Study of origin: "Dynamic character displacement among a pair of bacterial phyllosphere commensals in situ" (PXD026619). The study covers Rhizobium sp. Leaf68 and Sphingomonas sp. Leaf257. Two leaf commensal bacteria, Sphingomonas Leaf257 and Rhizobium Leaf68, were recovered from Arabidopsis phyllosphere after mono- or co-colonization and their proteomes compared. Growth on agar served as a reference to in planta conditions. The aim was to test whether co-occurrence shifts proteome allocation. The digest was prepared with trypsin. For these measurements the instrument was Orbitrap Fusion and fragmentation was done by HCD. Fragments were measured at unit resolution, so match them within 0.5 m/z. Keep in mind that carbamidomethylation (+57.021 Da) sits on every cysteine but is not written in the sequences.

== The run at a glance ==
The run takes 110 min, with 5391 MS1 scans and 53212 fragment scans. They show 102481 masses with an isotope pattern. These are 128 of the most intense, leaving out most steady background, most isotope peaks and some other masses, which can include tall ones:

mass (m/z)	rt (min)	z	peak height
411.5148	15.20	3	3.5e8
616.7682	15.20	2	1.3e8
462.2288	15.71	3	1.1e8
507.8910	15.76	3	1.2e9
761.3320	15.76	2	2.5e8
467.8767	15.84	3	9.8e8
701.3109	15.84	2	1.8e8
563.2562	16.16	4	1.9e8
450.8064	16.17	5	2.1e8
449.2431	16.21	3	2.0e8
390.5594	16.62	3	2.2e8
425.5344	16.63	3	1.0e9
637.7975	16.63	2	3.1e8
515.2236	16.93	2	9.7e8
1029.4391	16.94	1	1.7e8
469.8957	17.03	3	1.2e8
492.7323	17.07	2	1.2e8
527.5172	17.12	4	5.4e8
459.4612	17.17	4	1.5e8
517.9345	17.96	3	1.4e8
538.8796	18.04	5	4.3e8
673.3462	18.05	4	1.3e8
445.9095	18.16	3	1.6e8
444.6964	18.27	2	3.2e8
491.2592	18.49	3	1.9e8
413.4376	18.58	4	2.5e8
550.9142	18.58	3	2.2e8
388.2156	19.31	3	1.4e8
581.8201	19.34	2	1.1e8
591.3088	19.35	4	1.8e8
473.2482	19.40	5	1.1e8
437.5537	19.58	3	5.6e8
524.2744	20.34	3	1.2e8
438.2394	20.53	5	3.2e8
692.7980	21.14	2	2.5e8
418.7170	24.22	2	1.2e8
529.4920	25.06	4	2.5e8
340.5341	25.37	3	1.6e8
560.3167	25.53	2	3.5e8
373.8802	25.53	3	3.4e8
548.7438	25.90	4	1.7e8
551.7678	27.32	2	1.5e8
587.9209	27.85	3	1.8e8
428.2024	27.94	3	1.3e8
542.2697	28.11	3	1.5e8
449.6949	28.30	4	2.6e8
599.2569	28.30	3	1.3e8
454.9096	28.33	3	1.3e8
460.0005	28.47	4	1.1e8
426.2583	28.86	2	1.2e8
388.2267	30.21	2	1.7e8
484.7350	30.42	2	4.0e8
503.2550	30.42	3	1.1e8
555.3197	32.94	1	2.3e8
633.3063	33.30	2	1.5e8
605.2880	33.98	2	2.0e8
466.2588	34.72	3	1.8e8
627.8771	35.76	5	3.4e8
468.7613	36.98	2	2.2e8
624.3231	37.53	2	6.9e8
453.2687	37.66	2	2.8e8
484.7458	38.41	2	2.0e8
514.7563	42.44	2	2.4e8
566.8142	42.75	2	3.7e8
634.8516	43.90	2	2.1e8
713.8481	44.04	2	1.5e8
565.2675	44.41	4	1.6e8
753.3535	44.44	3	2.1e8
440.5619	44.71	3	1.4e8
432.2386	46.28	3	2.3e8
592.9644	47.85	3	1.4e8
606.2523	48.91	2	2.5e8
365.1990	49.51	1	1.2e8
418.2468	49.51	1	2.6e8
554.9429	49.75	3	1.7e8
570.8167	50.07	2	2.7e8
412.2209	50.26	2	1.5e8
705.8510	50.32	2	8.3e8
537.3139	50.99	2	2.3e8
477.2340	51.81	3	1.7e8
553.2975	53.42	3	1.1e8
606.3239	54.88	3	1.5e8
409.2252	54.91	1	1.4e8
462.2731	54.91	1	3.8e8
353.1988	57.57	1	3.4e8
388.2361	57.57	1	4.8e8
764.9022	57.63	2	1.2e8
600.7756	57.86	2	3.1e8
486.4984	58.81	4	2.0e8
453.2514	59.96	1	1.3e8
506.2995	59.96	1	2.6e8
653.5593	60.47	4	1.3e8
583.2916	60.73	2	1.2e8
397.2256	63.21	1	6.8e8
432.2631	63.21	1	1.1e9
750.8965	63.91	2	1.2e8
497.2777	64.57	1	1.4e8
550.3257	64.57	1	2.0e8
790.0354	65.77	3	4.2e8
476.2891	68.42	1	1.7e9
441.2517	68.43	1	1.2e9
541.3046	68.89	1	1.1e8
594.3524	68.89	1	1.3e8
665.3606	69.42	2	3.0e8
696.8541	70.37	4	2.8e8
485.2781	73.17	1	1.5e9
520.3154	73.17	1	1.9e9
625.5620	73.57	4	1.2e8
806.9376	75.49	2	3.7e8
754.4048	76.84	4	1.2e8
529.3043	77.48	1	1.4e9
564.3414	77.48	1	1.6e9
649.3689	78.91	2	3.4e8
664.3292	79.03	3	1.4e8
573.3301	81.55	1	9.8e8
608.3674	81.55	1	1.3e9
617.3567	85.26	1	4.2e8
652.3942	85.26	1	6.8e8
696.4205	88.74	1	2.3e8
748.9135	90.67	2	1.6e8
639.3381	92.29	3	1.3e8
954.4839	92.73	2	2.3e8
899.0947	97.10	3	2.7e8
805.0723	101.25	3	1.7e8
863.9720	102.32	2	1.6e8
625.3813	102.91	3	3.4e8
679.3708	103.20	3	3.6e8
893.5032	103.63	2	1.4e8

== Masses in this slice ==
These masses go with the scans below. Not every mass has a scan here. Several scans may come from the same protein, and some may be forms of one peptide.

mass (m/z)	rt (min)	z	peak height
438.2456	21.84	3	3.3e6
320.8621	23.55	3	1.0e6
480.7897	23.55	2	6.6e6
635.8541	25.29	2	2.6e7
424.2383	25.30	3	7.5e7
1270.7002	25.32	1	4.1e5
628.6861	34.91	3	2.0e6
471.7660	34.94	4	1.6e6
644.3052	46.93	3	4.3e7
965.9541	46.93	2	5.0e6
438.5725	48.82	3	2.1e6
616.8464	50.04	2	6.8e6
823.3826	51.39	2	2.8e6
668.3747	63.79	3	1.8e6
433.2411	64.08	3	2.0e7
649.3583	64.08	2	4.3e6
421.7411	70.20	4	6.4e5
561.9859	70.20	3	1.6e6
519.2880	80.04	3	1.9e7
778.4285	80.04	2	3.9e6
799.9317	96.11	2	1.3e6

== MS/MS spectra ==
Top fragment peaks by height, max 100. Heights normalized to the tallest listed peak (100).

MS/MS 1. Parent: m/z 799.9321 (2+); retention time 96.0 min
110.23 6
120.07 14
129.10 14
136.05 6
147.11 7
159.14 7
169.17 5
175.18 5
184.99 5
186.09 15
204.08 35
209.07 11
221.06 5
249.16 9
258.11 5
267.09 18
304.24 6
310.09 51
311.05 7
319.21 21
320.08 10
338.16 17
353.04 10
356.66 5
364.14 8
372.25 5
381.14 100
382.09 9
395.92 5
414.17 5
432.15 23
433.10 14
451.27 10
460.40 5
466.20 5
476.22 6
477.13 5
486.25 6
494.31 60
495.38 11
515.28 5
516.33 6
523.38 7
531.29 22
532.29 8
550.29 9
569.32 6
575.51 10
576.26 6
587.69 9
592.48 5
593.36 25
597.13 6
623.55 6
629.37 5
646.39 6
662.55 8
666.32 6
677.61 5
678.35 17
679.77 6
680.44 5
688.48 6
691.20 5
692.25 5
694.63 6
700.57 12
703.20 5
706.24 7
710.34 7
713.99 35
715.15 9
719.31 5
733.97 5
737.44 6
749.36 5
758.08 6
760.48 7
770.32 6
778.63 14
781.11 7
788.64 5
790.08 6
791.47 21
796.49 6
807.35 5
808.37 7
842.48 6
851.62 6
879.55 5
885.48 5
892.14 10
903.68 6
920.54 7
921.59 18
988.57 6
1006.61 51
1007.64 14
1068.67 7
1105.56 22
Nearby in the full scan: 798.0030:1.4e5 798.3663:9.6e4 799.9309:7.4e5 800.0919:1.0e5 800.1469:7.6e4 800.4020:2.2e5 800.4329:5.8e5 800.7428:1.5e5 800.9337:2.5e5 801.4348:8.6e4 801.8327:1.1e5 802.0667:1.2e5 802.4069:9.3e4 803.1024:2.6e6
Peptide call: (carb)-EHALVSQLFVIDGK
Estimated confidence: good, 90%
Assigned peaks: y1 = 147.11, y2 = 204.08, y3 = 319.21, y4 = 432.15, y5 = 531.29, y6 = 678.35, y7 = 791.47, y9 = 1006.61, y10 = 1105.56, y13++ = 713.99, b2 = 310.09, b3 = 381.14, b4 = 494.31, b5 = 593.36, b6 = 680.44, b7 = 808.37, b8 = 921.59, b9 = 1068.67, y1-H2O = 129.10, y2-H2O = 186.09, y9-H2O = 988.57, b4-H2O = 476.22, a3 = 353.04, a4 = 466.20, F immonium = 120.07, b3 M+1 = 382.09, b4 M+1 = 495.38, y5 M+1 = 532.29, y9 M+1 = 1007.64

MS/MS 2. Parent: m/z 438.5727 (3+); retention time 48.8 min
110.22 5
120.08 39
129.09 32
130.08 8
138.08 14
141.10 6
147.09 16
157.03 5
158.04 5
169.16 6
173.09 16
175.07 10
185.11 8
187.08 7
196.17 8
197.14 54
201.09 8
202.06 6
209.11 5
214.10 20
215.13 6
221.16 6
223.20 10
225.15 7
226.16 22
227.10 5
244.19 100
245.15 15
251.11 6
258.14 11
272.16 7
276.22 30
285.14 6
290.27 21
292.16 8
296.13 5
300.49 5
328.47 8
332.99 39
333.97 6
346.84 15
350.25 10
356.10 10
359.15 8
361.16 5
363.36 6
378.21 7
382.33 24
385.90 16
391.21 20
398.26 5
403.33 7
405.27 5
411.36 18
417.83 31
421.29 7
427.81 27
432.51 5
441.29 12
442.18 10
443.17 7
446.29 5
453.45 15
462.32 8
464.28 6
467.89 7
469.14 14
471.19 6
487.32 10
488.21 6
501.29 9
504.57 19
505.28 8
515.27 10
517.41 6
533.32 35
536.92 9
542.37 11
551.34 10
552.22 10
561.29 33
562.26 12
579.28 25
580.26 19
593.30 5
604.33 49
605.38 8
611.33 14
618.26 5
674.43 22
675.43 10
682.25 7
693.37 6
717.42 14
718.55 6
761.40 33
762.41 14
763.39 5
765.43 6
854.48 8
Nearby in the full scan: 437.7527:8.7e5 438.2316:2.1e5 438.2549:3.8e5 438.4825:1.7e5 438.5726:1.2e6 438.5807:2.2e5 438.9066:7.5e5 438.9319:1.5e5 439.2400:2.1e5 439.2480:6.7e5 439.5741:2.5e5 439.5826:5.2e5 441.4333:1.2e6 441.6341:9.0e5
Peptide call: QLAM(ox)HIAAAFPK
Estimated confidence: firm, 99%
Assigned peaks: y1 = 147.09, y2 = 244.19, y3 = 391.21, y5 = 533.32, y6 = 604.33, y7 = 717.42, y8 = 854.48, y8++ = 427.81, y9++ = 501.29, y10++ = 536.92, y11++ = 593.30, y1-H2O = 129.09, y2-H2O = 226.16, y5-H2O = 515.27, b2-NH3 = 225.15, b3-NH3 = 296.13, b5-H2O = 579.28, b6-H2O++ = 346.84, b7-H2O++ = 382.33, b8-H2O++ = 417.83, a2 = 214.10, a3 = 285.14, y4 or b9++ = 462.32, F immonium = 120.08, y6 M+1 = 605.38, y7 M+1 = 718.55

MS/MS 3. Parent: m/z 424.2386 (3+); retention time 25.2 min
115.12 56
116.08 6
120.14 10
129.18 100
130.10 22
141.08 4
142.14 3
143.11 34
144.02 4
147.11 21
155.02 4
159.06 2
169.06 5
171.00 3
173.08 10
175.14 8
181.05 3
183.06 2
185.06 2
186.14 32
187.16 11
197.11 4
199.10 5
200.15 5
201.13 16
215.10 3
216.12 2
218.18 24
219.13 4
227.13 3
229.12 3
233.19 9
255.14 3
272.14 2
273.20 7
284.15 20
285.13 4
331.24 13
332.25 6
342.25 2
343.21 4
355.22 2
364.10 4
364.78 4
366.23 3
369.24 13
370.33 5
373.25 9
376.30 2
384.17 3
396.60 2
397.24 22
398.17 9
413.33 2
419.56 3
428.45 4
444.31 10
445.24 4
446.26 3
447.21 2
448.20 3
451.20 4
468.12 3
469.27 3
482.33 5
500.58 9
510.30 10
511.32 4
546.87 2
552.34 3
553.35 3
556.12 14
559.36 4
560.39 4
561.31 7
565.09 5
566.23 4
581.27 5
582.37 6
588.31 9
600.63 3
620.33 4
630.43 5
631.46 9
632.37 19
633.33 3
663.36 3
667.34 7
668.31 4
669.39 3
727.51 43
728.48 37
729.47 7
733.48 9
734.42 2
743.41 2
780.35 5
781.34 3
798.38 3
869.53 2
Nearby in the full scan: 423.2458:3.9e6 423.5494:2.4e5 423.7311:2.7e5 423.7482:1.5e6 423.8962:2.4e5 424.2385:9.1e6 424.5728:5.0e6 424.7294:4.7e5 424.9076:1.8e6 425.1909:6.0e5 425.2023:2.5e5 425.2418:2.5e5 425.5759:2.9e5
Peptide call: AAESGKPADIIAK
Estimated confidence: firm, 99%
Assigned peaks: y1 = 147.11, y2 = 218.18, y3 = 331.24, y4 = 444.31, y5 = 559.36, y6 = 630.43, y7 = 727.51, y10++ = 500.58, b2 = 143.11, b3 = 272.14, y1-H2O = 129.18, y2-NH3 = 201.13, a2 = 115.12, y4 M+1 = 445.24

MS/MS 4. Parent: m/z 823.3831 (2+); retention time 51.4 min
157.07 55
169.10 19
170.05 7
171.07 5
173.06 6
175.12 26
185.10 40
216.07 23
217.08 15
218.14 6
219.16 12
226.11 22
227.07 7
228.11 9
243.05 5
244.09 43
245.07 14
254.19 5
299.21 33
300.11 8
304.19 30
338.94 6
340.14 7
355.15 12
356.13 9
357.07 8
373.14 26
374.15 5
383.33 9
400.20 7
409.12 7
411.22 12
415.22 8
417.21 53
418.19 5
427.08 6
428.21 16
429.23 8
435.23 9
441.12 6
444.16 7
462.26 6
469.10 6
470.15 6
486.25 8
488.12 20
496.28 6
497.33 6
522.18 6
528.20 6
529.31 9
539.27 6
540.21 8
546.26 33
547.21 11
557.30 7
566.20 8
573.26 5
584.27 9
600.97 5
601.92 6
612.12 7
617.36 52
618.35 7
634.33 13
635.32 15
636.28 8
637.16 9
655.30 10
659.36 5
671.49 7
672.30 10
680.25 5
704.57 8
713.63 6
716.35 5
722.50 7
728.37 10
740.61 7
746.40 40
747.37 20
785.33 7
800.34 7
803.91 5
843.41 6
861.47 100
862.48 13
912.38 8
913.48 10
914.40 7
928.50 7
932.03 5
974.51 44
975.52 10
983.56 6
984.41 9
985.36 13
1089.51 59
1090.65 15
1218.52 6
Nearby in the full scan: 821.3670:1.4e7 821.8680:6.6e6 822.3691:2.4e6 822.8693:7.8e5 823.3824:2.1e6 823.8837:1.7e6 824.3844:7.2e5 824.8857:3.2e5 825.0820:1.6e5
Peptide call: ALNEEDLDEAEIER
Estimated confidence: firm, 99%
Assigned peaks: y1 = 175.12, y2 = 304.19, y3 = 417.21, y4 = 546.26, y5 = 617.36, y6 = 746.40, y7 = 861.47, y8 = 974.51, y9 = 1089.51, y10 = 1218.52, b2 = 185.10, b3 = 299.21, b4 = 428.21, b5 = 557.30, b6 = 672.30, b7 = 785.33, y4-H2O = 528.20, y6-H2O = 728.37, y7-H2O = 843.41, b4-NH3 = 411.22, b5-H2O = 539.27, b5-NH3 = 540.21, b6-NH3 = 655.30, a2 or y1-H2O = 157.07, a5 or y4-NH3 = 529.31, y3 M+1 = 418.19, y4 M+1 = 547.21, y5 M+1 = 618.35, y6 M+1 = 747.37, y7 M+1 = 862.48, y8 M+1 = 975.52, y9 M+1 = 1090.65

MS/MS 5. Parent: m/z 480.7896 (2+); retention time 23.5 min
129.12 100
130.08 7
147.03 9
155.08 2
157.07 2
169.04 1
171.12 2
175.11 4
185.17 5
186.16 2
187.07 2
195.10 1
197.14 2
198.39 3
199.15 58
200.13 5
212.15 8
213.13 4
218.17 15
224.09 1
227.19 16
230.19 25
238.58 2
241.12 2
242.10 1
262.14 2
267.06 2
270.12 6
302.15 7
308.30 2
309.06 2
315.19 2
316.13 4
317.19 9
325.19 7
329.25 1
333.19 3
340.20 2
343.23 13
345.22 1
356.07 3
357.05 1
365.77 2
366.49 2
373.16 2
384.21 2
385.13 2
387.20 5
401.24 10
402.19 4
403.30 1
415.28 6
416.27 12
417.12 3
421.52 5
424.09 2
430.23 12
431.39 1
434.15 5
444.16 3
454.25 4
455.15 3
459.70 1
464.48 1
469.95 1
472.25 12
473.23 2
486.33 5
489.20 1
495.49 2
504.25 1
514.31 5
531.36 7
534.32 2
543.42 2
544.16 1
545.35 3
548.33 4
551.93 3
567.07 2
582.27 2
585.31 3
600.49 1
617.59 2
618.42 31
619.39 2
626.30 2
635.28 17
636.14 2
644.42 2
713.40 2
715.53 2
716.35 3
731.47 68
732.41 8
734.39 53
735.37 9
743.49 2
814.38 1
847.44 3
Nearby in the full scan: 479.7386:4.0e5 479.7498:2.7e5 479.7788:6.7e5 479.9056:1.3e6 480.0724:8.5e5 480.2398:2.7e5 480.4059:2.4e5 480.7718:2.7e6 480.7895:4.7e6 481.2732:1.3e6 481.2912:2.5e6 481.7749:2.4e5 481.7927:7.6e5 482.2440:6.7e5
Peptide call: TKISDVVAK
Estimated confidence: firm, 99%
Assigned peaks: y1 = 147.03, y2 = 218.17, y3 = 317.19, y4 = 416.27, y5 = 531.36, y6 = 618.42, y7 = 731.47, b2 = 230.19, b3 = 343.23, b4 = 430.23, b5 = 545.35, b6 = 644.42, y1-H2O = 129.12, y5-NH3 = 514.31, b2-H2O = 212.15, b3-H2O = 325.19, y4 M+1 = 417.12, b4 M+1 = 431.39, y6 M+1 = 619.39, y7 M+1 = 732.41

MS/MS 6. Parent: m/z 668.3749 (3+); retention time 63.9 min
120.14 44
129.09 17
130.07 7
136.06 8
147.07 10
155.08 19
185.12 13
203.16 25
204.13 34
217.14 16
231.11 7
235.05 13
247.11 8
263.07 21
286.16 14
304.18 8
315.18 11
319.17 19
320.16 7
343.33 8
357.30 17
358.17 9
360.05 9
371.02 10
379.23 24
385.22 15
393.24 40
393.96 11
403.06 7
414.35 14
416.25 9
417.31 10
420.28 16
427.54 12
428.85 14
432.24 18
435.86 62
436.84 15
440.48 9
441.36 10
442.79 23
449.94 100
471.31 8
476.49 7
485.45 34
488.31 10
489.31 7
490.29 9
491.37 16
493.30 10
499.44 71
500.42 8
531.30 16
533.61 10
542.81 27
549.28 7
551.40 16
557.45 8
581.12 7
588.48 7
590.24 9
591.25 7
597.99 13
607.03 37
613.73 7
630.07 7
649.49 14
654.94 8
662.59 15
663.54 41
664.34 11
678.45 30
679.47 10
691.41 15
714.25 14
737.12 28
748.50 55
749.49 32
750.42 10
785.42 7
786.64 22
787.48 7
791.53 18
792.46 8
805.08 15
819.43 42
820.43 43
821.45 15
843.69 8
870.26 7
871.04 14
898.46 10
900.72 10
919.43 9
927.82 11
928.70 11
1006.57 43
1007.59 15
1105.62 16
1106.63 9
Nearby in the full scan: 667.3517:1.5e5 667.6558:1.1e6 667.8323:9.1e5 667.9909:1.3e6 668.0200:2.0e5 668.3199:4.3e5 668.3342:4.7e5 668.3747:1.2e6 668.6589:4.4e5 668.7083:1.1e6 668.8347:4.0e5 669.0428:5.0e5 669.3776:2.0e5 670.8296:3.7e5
Compared with scan 1, this peptide measures about 404.25 Da heavier. Shared peaks include that scan's y2, y3, y4, y5, y6, y7, y9 and y10. Moved by the same mass: that scan's b3 to 785.42 (b6 here), b4 to 898.46 (b7 here).
Peptide call: YRKEHALVSQLFVIDGK
Estimated confidence: firm, 99%
Assigned peaks: y1 = 147.07, y2 = 204.13, y3 = 319.17, y4 = 432.24, y5 = 531.30, y6 = 678.45, y7 = 791.53, y8 = 919.43, y9 = 1006.57, y10 = 1105.62, y13+++ = 476.49, b6 = 785.42, b6++ = 393.24, b7 = 898.46, b7++ = 449.94, b8++ = 499.44, b9++ = 542.81, b10++ = 607.03, b11++ = 663.54, b12++ = 737.12, b13++ = 786.64, b15++ = 900.72, y1-H2O = 129.09, b8-H2O++ = 490.29, b10-H2O++ = 597.99, a3 = 420.28, a4 = 549.28, y13++ or b5 = 714.25, F immonium = 120.14, Y immonium = 136.06, y6 M+1 = 679.47, y7 M+1 = 792.46, y9 M+1 = 1007.59, y10 M+1 = 1106.63

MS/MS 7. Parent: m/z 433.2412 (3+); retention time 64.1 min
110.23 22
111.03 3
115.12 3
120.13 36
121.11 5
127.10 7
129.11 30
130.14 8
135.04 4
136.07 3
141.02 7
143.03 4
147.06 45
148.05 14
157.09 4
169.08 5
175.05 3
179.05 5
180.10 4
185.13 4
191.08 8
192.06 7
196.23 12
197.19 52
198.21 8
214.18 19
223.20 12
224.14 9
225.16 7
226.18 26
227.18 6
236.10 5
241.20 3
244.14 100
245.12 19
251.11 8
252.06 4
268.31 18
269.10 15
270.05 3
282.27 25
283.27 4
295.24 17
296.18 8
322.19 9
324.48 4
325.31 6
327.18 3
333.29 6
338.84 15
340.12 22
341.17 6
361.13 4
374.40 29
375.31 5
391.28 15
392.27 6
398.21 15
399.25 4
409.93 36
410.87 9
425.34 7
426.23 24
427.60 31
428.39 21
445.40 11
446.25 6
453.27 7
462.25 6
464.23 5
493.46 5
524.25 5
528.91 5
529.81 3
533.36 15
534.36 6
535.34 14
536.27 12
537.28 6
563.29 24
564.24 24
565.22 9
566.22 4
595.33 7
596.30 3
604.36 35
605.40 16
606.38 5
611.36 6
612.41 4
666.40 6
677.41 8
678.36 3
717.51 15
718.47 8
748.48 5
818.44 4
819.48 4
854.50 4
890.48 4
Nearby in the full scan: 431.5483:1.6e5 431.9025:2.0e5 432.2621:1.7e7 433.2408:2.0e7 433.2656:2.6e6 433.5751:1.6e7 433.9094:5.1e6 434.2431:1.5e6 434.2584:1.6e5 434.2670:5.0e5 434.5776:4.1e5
Compared with scan 2, the neutral mass is about 15.99 Da lighter. Shared peaks include scan 2's y1, y2, y3, y5, y6, y7 and y8. Moved by the same mass, divided by the ion's charge: that scan's y10++ to 528.91.
Peptide call: QLAMHIAAAFPK
Estimated confidence: firm, 99%
Assigned peaks: y1 = 147.06, y2 = 244.14, y3 = 391.28, y3++ = 196.23, y4 = 462.25, y5 = 533.36, y6 = 604.36, y7 = 717.51, y8 = 854.50, y10++ = 528.91, y1-H2O = 129.11, y2-H2O = 226.18, b3-H2O = 295.24, b4-H2O = 426.23, b5-H2O = 563.29, b6-H2O++ = 338.84, b7-H2O++ = 374.40, b8-H2O++ = 409.93, a2 = 214.18, H immonium = 110.23, F immonium = 120.13, y5 M+1 = 534.36, y6 M+1 = 605.40, y7 M+1 = 718.47

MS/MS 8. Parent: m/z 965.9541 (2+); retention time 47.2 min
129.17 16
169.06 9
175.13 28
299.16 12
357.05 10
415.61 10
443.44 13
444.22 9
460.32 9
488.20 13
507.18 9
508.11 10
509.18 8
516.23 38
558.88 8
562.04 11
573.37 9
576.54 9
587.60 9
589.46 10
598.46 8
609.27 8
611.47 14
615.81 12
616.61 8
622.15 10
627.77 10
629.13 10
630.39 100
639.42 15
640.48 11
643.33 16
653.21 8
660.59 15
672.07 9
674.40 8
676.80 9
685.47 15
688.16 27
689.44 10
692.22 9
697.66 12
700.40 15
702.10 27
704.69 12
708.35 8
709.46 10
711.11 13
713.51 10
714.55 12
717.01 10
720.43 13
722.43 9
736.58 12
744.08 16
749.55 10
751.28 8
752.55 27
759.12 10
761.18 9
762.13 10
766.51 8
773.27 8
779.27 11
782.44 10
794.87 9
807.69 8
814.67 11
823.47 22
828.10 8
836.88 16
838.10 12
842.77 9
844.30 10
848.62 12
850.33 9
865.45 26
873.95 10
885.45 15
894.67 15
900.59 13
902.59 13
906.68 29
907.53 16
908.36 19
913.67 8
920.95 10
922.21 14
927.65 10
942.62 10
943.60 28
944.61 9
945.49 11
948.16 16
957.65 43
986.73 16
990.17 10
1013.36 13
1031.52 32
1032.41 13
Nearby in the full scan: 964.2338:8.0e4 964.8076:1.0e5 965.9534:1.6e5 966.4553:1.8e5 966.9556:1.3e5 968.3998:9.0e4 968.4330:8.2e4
Compared with scan 4, the neutral mass is about 285.14 Da heavier. Shared peaks include scan 4's b3 and y1. Shifted by that mass: that scan's y2 to 589.46 (y4 here), y5 to 902.59 (y7 here), y6 to 1031.52 (y8 here).
Peptide call: ALNEEDLDEAEIERER
Estimated confidence: firm, 99%
Assigned peaks: y1 = 175.13, y3 = 460.32, y4 = 589.46, y7 = 902.59, y8 = 1031.52, y8++ = 516.23, y10++ = 630.39, b3 = 299.16, y8 M+1 = 1032.41

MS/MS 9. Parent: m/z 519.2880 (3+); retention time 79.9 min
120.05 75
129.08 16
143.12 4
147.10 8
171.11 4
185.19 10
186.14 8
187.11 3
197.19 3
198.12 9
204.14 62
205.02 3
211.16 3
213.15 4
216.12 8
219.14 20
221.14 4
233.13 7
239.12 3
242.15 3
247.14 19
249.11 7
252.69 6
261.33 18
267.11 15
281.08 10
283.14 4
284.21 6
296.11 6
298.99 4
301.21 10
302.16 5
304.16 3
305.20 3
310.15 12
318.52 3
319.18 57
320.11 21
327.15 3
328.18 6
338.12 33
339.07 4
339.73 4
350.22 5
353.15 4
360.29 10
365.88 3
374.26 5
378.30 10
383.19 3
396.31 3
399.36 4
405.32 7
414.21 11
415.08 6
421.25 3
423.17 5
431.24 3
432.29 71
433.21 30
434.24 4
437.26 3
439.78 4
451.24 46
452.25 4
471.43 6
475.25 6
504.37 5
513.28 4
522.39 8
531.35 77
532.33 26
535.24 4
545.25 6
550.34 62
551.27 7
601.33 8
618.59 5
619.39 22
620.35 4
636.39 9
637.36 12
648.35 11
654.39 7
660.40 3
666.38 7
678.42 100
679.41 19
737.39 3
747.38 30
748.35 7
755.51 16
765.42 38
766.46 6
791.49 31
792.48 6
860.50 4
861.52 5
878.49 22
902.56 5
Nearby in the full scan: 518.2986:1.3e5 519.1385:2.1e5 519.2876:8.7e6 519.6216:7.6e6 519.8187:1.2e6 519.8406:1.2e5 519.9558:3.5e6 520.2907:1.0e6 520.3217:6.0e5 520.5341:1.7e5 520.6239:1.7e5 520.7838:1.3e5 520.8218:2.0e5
Against scan 1, this peptide measures about 43.01 Da lighter. Recurring here: scan 1's y1, y2, y3, y4, y5, y6 and y7. Moved by the same mass: scan 1's b2 to 267.11, b3 to 338.12, b4 to 451.24, b5 to 550.34, b6 to 637.36.
Peptide call: EHALVSQLFVIDGK
Estimated confidence: firm, 99%
Assigned peaks: y1 = 147.10, y2 = 204.14, y3 = 319.18, y4 = 432.29, y5 = 531.35, y6 = 678.42, y7 = 791.49, y7++ = 396.31, b2 = 267.11, b3 = 338.12, b4 = 451.24, b5 = 550.34, b6 = 637.36, b7 = 765.42, b7++ = 383.19, b8 = 878.49, b8++ = 439.78, y1-H2O = 129.08, y3-H2O = 301.21, y4-H2O = 414.21, y6-H2O = 660.40, y12-H2O++ = 636.39, b2-H2O = 249.11, b7-H2O = 747.38, a2 = 239.12, a3 = 310.15, b11++ or b6-H2O = 619.39, F immonium = 120.05, b4 M+1 = 452.25, b5 M+1 = 551.27, y6 M+1 = 679.41, b7 M+1 = 766.46, y7 M+1 = 792.48

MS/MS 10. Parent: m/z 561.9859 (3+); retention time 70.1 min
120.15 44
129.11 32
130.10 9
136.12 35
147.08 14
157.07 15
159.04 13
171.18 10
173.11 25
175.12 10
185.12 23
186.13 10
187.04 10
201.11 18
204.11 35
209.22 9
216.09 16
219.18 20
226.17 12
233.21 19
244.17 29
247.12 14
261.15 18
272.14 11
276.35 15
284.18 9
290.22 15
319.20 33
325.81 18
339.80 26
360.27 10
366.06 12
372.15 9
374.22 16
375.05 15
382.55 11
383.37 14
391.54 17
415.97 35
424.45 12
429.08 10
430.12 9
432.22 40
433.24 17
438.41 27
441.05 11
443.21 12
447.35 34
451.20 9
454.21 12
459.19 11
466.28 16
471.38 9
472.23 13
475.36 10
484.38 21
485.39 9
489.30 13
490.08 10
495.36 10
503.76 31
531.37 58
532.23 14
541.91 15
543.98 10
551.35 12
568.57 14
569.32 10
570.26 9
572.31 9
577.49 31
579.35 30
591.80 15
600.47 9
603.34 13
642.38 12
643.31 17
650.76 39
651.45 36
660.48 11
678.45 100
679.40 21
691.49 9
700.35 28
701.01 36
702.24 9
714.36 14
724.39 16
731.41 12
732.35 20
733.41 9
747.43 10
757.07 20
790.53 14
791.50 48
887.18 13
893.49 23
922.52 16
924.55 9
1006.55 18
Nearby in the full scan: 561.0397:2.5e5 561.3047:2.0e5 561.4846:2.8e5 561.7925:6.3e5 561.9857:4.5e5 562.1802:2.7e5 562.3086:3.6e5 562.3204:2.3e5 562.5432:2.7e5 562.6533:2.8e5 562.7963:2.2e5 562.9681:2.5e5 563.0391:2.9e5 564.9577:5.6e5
Relative to scan 9, this peptide measures about 128.09 Da heavier. The peaks in common include scan 9's y1, y2, y3, y4, y5 and y7. Shifted by that mass, divided by the ion's charge: that scan's b3 to 466.28 (b4 here), b4 to 579.35 (b5 here), b7 to 893.49 (b8 here), b7++ to 447.35 (b8++ here).
Peptide call: KEHALVSQLFVIDGK
Estimated confidence: firm, 99%
Assigned peaks: y1 = 147.08, y2 = 204.11, y3 = 319.20, y4 = 432.22, y5 = 531.37, y7 = 791.50, b4 = 466.28, b5 = 579.35, b5++ = 290.22, b7++ = 383.37, b8 = 893.49, b8++ = 447.35, b10++ = 577.49, y1-H2O = 129.11, b6++ or y6++ = 339.80, y9++ or b9++ = 503.76, y6 or b6 = 678.45, y9 or b9 = 1006.55, F immonium = 120.15, y5 M+1 = 532.23

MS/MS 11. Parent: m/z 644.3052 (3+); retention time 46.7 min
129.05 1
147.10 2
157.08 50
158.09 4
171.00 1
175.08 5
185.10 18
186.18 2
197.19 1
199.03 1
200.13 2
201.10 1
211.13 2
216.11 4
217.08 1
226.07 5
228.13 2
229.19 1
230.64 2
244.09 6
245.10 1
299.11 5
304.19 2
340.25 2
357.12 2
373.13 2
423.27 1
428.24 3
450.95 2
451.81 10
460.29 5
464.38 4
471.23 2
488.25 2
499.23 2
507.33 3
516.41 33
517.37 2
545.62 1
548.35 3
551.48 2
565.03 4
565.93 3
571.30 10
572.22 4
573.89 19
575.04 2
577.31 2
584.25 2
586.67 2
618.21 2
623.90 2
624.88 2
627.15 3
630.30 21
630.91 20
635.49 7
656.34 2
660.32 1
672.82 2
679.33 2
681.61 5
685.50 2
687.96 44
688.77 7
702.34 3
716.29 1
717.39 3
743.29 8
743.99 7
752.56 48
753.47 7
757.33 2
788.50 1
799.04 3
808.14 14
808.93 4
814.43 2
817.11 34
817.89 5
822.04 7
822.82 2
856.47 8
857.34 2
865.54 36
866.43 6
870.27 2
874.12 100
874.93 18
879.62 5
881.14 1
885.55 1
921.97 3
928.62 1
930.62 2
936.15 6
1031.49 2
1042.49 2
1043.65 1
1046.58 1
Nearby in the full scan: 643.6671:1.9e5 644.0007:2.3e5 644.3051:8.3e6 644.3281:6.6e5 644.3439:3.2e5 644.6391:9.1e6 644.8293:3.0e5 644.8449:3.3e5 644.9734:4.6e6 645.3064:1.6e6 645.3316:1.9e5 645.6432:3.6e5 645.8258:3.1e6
The same neutral mass as scan 8, in a different charge state and at about the same time. Recurring here: scan 8's b3, y1, y3, y8++ and y10++.
Peptide call: ALNEEDLDEAEIERER
Estimated confidence: firm, 99%
Assigned peaks: y1 = 175.08, y3 = 460.29, y3++ = 230.64, y5 = 702.34, y7++ = 451.81, y8++ = 516.41, y9++ = 573.89, y10++ = 630.30, y11++ = 687.96, y12++ = 752.56, y13++ = 817.11, y14++ = 874.12, b2 = 185.10, b3 = 299.11, b4 = 428.24, y4-H2O = 571.30, y13-H2O++ = 808.14, a2 or y1-H2O = 157.08, y4-H2O M+1 = 572.22

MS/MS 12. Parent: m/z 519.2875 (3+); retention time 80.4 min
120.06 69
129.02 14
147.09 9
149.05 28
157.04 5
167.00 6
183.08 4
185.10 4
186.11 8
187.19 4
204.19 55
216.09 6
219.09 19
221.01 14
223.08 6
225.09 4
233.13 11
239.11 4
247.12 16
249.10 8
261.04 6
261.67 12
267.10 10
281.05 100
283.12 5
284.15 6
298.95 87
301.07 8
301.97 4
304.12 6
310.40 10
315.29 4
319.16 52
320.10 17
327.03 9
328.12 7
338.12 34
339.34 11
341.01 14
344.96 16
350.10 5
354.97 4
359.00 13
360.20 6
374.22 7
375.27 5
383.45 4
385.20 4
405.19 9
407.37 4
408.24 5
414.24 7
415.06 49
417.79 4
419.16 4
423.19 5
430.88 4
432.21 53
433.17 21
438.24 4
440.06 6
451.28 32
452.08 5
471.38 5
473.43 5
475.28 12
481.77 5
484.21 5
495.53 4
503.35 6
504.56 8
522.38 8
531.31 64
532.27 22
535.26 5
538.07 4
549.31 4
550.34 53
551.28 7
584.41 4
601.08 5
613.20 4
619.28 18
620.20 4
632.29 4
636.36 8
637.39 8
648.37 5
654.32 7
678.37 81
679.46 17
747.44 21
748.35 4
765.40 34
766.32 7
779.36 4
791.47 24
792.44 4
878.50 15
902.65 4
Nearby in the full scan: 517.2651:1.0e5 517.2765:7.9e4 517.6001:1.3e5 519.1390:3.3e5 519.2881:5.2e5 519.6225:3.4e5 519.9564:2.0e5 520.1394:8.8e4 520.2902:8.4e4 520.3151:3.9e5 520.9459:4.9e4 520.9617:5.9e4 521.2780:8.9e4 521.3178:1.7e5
Same precursor as scan 9 and at about the same time. Recurring here: scan 9's b8, y1, y2, y3, y4, y5, y6 and y7.
Peptide call: EHALVSQLFVIDGK
Estimated confidence: firm, 99%
Assigned peaks: y1 = 147.09, y2 = 204.19, y3 = 319.16, y4 = 432.21, y5 = 531.31, y6 = 678.37, y7 = 791.47, b2 = 267.10, b3 = 338.12, b4 = 451.28, b5 = 550.34, b7 = 765.40, b8 = 878.50, y1-H2O = 129.02, y2-H2O = 186.11, y4-H2O = 414.24, y12-H2O++ = 636.36, b2-H2O = 249.10, a2 = 239.11, b6-H2O or b11++ = 619.28, F immonium = 120.06, y4 M+1 = 433.17, b5 M+1 = 551.28, y6 M+1 = 679.46, b7 M+1 = 766.32, y7 M+1 = 792.44

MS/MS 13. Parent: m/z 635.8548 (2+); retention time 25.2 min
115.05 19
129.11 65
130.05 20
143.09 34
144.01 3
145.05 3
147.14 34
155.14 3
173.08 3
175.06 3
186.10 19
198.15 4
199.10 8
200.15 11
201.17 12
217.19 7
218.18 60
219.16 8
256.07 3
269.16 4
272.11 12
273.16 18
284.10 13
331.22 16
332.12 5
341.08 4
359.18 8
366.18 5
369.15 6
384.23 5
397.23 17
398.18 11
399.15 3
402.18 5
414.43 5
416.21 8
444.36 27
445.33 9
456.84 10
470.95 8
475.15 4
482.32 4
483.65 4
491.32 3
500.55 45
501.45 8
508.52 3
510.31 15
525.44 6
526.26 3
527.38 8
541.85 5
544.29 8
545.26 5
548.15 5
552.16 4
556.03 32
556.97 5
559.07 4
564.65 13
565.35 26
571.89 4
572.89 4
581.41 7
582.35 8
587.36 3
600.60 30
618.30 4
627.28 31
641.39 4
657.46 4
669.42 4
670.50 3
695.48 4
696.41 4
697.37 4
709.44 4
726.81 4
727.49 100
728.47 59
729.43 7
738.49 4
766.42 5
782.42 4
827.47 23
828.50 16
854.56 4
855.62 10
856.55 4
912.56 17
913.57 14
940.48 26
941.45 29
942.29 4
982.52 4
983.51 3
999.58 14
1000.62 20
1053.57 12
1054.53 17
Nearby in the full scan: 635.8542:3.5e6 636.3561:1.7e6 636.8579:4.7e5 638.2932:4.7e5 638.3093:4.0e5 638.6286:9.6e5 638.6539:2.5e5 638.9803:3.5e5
Same neutral mass as scan 3, at another charge and at about the same time. Shared peaks include scan 3's b2, b3, y1, y2, y3, y4, y7 and y10++.
Peptide call: AAESGKPADIIAK
Estimated confidence: firm, 99%
Assigned peaks: y1 = 147.14, y2 = 218.18, y3 = 331.22, y4 = 444.36, y7 = 727.49, y8 = 855.62, y9 = 912.56, y9++ = 456.84, y10 = 999.58, y10++ = 500.55, y12++ = 600.60, b2 = 143.09, b3 = 272.11, b4 = 359.18, b5 = 416.21, b6 = 544.29, b7 = 641.39, b9 = 827.47, b10 = 940.48, b10++ = 470.95, b11 = 1053.57, y1-H2O = 129.11, y2-H2O = 200.15, y2-NH3 = 201.17, y7-H2O = 709.44, y11-H2O++ = 556.03, b4-H2O = 341.08, a2 = 115.05, prec-H2O++ = 627.28, y4 M+1 = 445.33, y7 M+1 = 728.47, b9 M+1 = 828.50, y8 M+1 = 856.55

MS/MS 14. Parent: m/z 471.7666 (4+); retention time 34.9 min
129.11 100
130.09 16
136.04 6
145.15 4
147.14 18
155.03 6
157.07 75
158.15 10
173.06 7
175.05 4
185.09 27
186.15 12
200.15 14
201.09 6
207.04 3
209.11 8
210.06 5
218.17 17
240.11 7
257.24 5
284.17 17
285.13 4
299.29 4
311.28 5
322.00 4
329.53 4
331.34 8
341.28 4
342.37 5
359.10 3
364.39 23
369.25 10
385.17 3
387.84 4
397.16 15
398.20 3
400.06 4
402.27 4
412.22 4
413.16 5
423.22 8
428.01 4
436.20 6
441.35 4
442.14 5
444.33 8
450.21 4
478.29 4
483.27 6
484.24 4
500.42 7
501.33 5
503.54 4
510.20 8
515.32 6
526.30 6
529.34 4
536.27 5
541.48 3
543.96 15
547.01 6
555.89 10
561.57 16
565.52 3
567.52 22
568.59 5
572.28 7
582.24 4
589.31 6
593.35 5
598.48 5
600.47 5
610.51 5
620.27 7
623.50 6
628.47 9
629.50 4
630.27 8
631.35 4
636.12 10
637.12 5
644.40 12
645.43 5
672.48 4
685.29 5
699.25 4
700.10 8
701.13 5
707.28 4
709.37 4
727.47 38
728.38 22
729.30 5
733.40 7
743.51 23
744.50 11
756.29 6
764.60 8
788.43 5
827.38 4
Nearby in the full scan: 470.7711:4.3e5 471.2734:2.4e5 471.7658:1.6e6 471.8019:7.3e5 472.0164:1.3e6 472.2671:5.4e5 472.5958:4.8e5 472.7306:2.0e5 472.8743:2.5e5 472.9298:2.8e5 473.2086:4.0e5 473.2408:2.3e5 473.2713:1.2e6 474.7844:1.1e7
Relative to scan 13, this peptide measures about 613.34 Da heavier. Recurring here: that scan's y1, y2, y3, y4 and y7.
Peptide call: AIATEKAAESGKPADIIAK
Estimated confidence: firm, 99%
Assigned peaks: y1 = 147.14, y2 = 218.17, y3 = 331.34, y4 = 444.33, y6 = 630.27, y7 = 727.47, y7++ = 364.39, y13++ = 636.12, y16+++ = 543.96, y17+++ = 567.52, b2 = 185.09, y1-H2O = 129.11, y2-H2O = 200.15, y11-H2O++ = 555.89, a2 = 157.07, y6 M+1 = 631.35, y7 M+1 = 728.38

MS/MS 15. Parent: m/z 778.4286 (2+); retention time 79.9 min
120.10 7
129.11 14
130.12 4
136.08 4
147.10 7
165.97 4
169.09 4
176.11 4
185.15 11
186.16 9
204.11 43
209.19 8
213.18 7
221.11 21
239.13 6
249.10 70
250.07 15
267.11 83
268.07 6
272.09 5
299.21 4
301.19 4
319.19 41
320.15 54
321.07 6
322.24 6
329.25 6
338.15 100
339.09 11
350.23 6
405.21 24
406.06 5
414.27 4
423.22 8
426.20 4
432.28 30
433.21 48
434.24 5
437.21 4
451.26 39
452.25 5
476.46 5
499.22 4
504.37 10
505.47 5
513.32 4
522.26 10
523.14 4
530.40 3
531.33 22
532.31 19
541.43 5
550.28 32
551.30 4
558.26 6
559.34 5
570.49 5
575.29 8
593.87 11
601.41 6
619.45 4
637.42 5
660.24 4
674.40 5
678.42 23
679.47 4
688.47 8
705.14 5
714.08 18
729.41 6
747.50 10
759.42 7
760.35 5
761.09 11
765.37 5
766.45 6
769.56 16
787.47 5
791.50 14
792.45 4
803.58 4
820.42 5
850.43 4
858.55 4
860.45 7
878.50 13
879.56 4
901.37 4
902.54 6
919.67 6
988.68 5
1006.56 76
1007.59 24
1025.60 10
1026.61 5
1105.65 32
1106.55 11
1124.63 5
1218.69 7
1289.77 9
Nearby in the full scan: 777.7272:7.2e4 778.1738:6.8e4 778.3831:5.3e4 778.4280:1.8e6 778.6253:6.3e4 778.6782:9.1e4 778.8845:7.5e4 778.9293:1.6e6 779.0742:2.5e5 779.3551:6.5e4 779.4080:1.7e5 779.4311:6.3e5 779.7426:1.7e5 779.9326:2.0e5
The same neutral mass as scan 9, at another charge and at about the same time. Recurring here: that scan's b8, y1, y2, y3, y4, y5, y6 and y7.
Peptide call: EHALVSQLFVIDGK
Estimated confidence: firm, 99%
Assigned peaks: y1 = 147.10, y2 = 204.11, y3 = 319.19, y4 = 432.28, y5 = 531.33, y6 = 678.42, y7 = 791.50, y8 = 919.67, y9 = 1006.56, y10 = 1105.65, y11 = 1218.69, y12 = 1289.77, y13++ = 714.08, b2 = 267.11, b3 = 338.15, b4 = 451.26, b5 = 550.28, b6 = 637.42, b7 = 765.37, b8 = 878.50, b9 = 1025.60, b10 = 1124.63, y1-H2O = 129.11, y3-H2O = 301.19, y4-H2O = 414.27, y8-NH3 = 902.54, b2-H2O = 249.10, b3-H2O = 320.15, b4-H2O = 433.21, b7-H2O = 747.50, b8-H2O = 860.45, a2 = 239.13, a4 = 423.22, a5 = 522.26, prec-H2O++ = 769.56, F immonium = 120.10, b4 M+1 = 452.25, b5 M+1 = 551.30, y6 M+1 = 679.47, y7 M+1 = 792.45, b8 M+1 = 879.56, b9 M+1 = 1026.61, y10 M+1 = 1106.55

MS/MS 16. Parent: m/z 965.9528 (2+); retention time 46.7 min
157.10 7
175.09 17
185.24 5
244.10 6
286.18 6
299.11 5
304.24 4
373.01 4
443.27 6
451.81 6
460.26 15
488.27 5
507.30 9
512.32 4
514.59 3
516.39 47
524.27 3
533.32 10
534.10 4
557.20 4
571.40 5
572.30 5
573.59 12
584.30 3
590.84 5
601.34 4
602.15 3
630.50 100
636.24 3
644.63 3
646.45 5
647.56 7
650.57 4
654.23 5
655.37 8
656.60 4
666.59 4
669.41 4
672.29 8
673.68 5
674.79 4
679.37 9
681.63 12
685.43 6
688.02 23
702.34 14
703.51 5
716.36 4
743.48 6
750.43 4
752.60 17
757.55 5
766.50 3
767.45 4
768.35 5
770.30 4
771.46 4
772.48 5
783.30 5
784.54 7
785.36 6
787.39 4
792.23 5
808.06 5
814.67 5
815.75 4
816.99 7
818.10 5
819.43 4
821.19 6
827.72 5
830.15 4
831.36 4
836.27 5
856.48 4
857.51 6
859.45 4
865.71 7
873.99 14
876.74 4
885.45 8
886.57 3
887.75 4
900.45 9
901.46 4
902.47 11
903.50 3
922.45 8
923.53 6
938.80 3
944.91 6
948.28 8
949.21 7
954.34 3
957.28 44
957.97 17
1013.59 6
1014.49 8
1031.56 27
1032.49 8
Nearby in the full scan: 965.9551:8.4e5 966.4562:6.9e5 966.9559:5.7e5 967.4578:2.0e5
The same precursor as scan 8 and at about the same time. Shared peaks include that scan's b3, y1, y3, y7, y8, y8++ and y10++.
Peptide call: ALNEEDLDEAEIERER
Estimated confidence: firm, 99%
Assigned peaks: y1 = 175.09, y2 = 304.24, y3 = 460.26, y5 = 702.34, y6 = 831.36, y7 = 902.47, y8 = 1031.56, y8++ = 516.39, y10++ = 630.50, y11++ = 688.02, y12++ = 752.60, y14++ = 873.99, b3 = 299.11, b5 = 557.20, b6 = 672.29, b8 = 900.45, y2-H2O = 286.18, y3-NH3 = 443.27, y4-NH3 = 572.30, y7-NH3 = 885.45, y8-H2O = 1013.59, y8-NH3 = 1014.49, y8-H2O++ = 507.30, b6-H2O = 654.23, b6-NH3 = 655.37, b7-H2O = 767.45, b7-NH3 = 768.35, prec-H2O++ = 957.28, y5 M+1 = 703.51, y7-NH3 M+1 = 886.57, b8 M+1 = 901.46, y7 M+1 = 903.50, y8 M+1 = 1032.49

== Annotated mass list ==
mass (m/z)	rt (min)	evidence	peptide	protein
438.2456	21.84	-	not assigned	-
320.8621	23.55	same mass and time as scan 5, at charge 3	TKISDVVAK	tsf
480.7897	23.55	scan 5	TKISDVVAK	tsf
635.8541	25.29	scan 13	AAESGKPADIIAK	tsf
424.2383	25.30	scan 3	AAESGKPADIIAK	tsf
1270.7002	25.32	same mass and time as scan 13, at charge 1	AAESGKPADIIAK	tsf
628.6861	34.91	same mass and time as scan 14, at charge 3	AIATEKAAESGKPADIIAK	tsf
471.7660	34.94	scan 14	AIATEKAAESGKPADIIAK	tsf
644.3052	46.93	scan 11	ALNEEDLDEAEIERER	tsf
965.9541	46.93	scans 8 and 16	ALNEEDLDEAEIERER	tsf
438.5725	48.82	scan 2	QLAM(ox)HIAAAFPK	tsf
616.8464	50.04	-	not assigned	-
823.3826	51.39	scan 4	ALNEEDLDEAEIER	tsf
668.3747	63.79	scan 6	YRKEHALVSQLFVIDGK	tsf
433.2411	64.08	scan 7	QLAMHIAAAFPK	tsf
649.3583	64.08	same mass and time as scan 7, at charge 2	QLAMHIAAAFPK	tsf
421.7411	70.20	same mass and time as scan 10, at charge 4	KEHALVSQLFVIDGK	tsf
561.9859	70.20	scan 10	KEHALVSQLFVIDGK	tsf
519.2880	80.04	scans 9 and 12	EHALVSQLFVIDGK	tsf
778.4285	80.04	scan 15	EHALVSQLFVIDGK	tsf
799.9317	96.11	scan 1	(carb)-EHALVSQLFVIDGK	tsf

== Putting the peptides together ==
- Scans 1, 2, 3, 4, 5, 6, 7, 8, 9, 10, 11, 12, 13, 14, 15 and 16: 9 peptides of Elongation factor Ts (tsf, A0ABU5LW71, Sphingomonas sanguinis). These scans cover residues 187-233 and 242-267 of its 311 residues.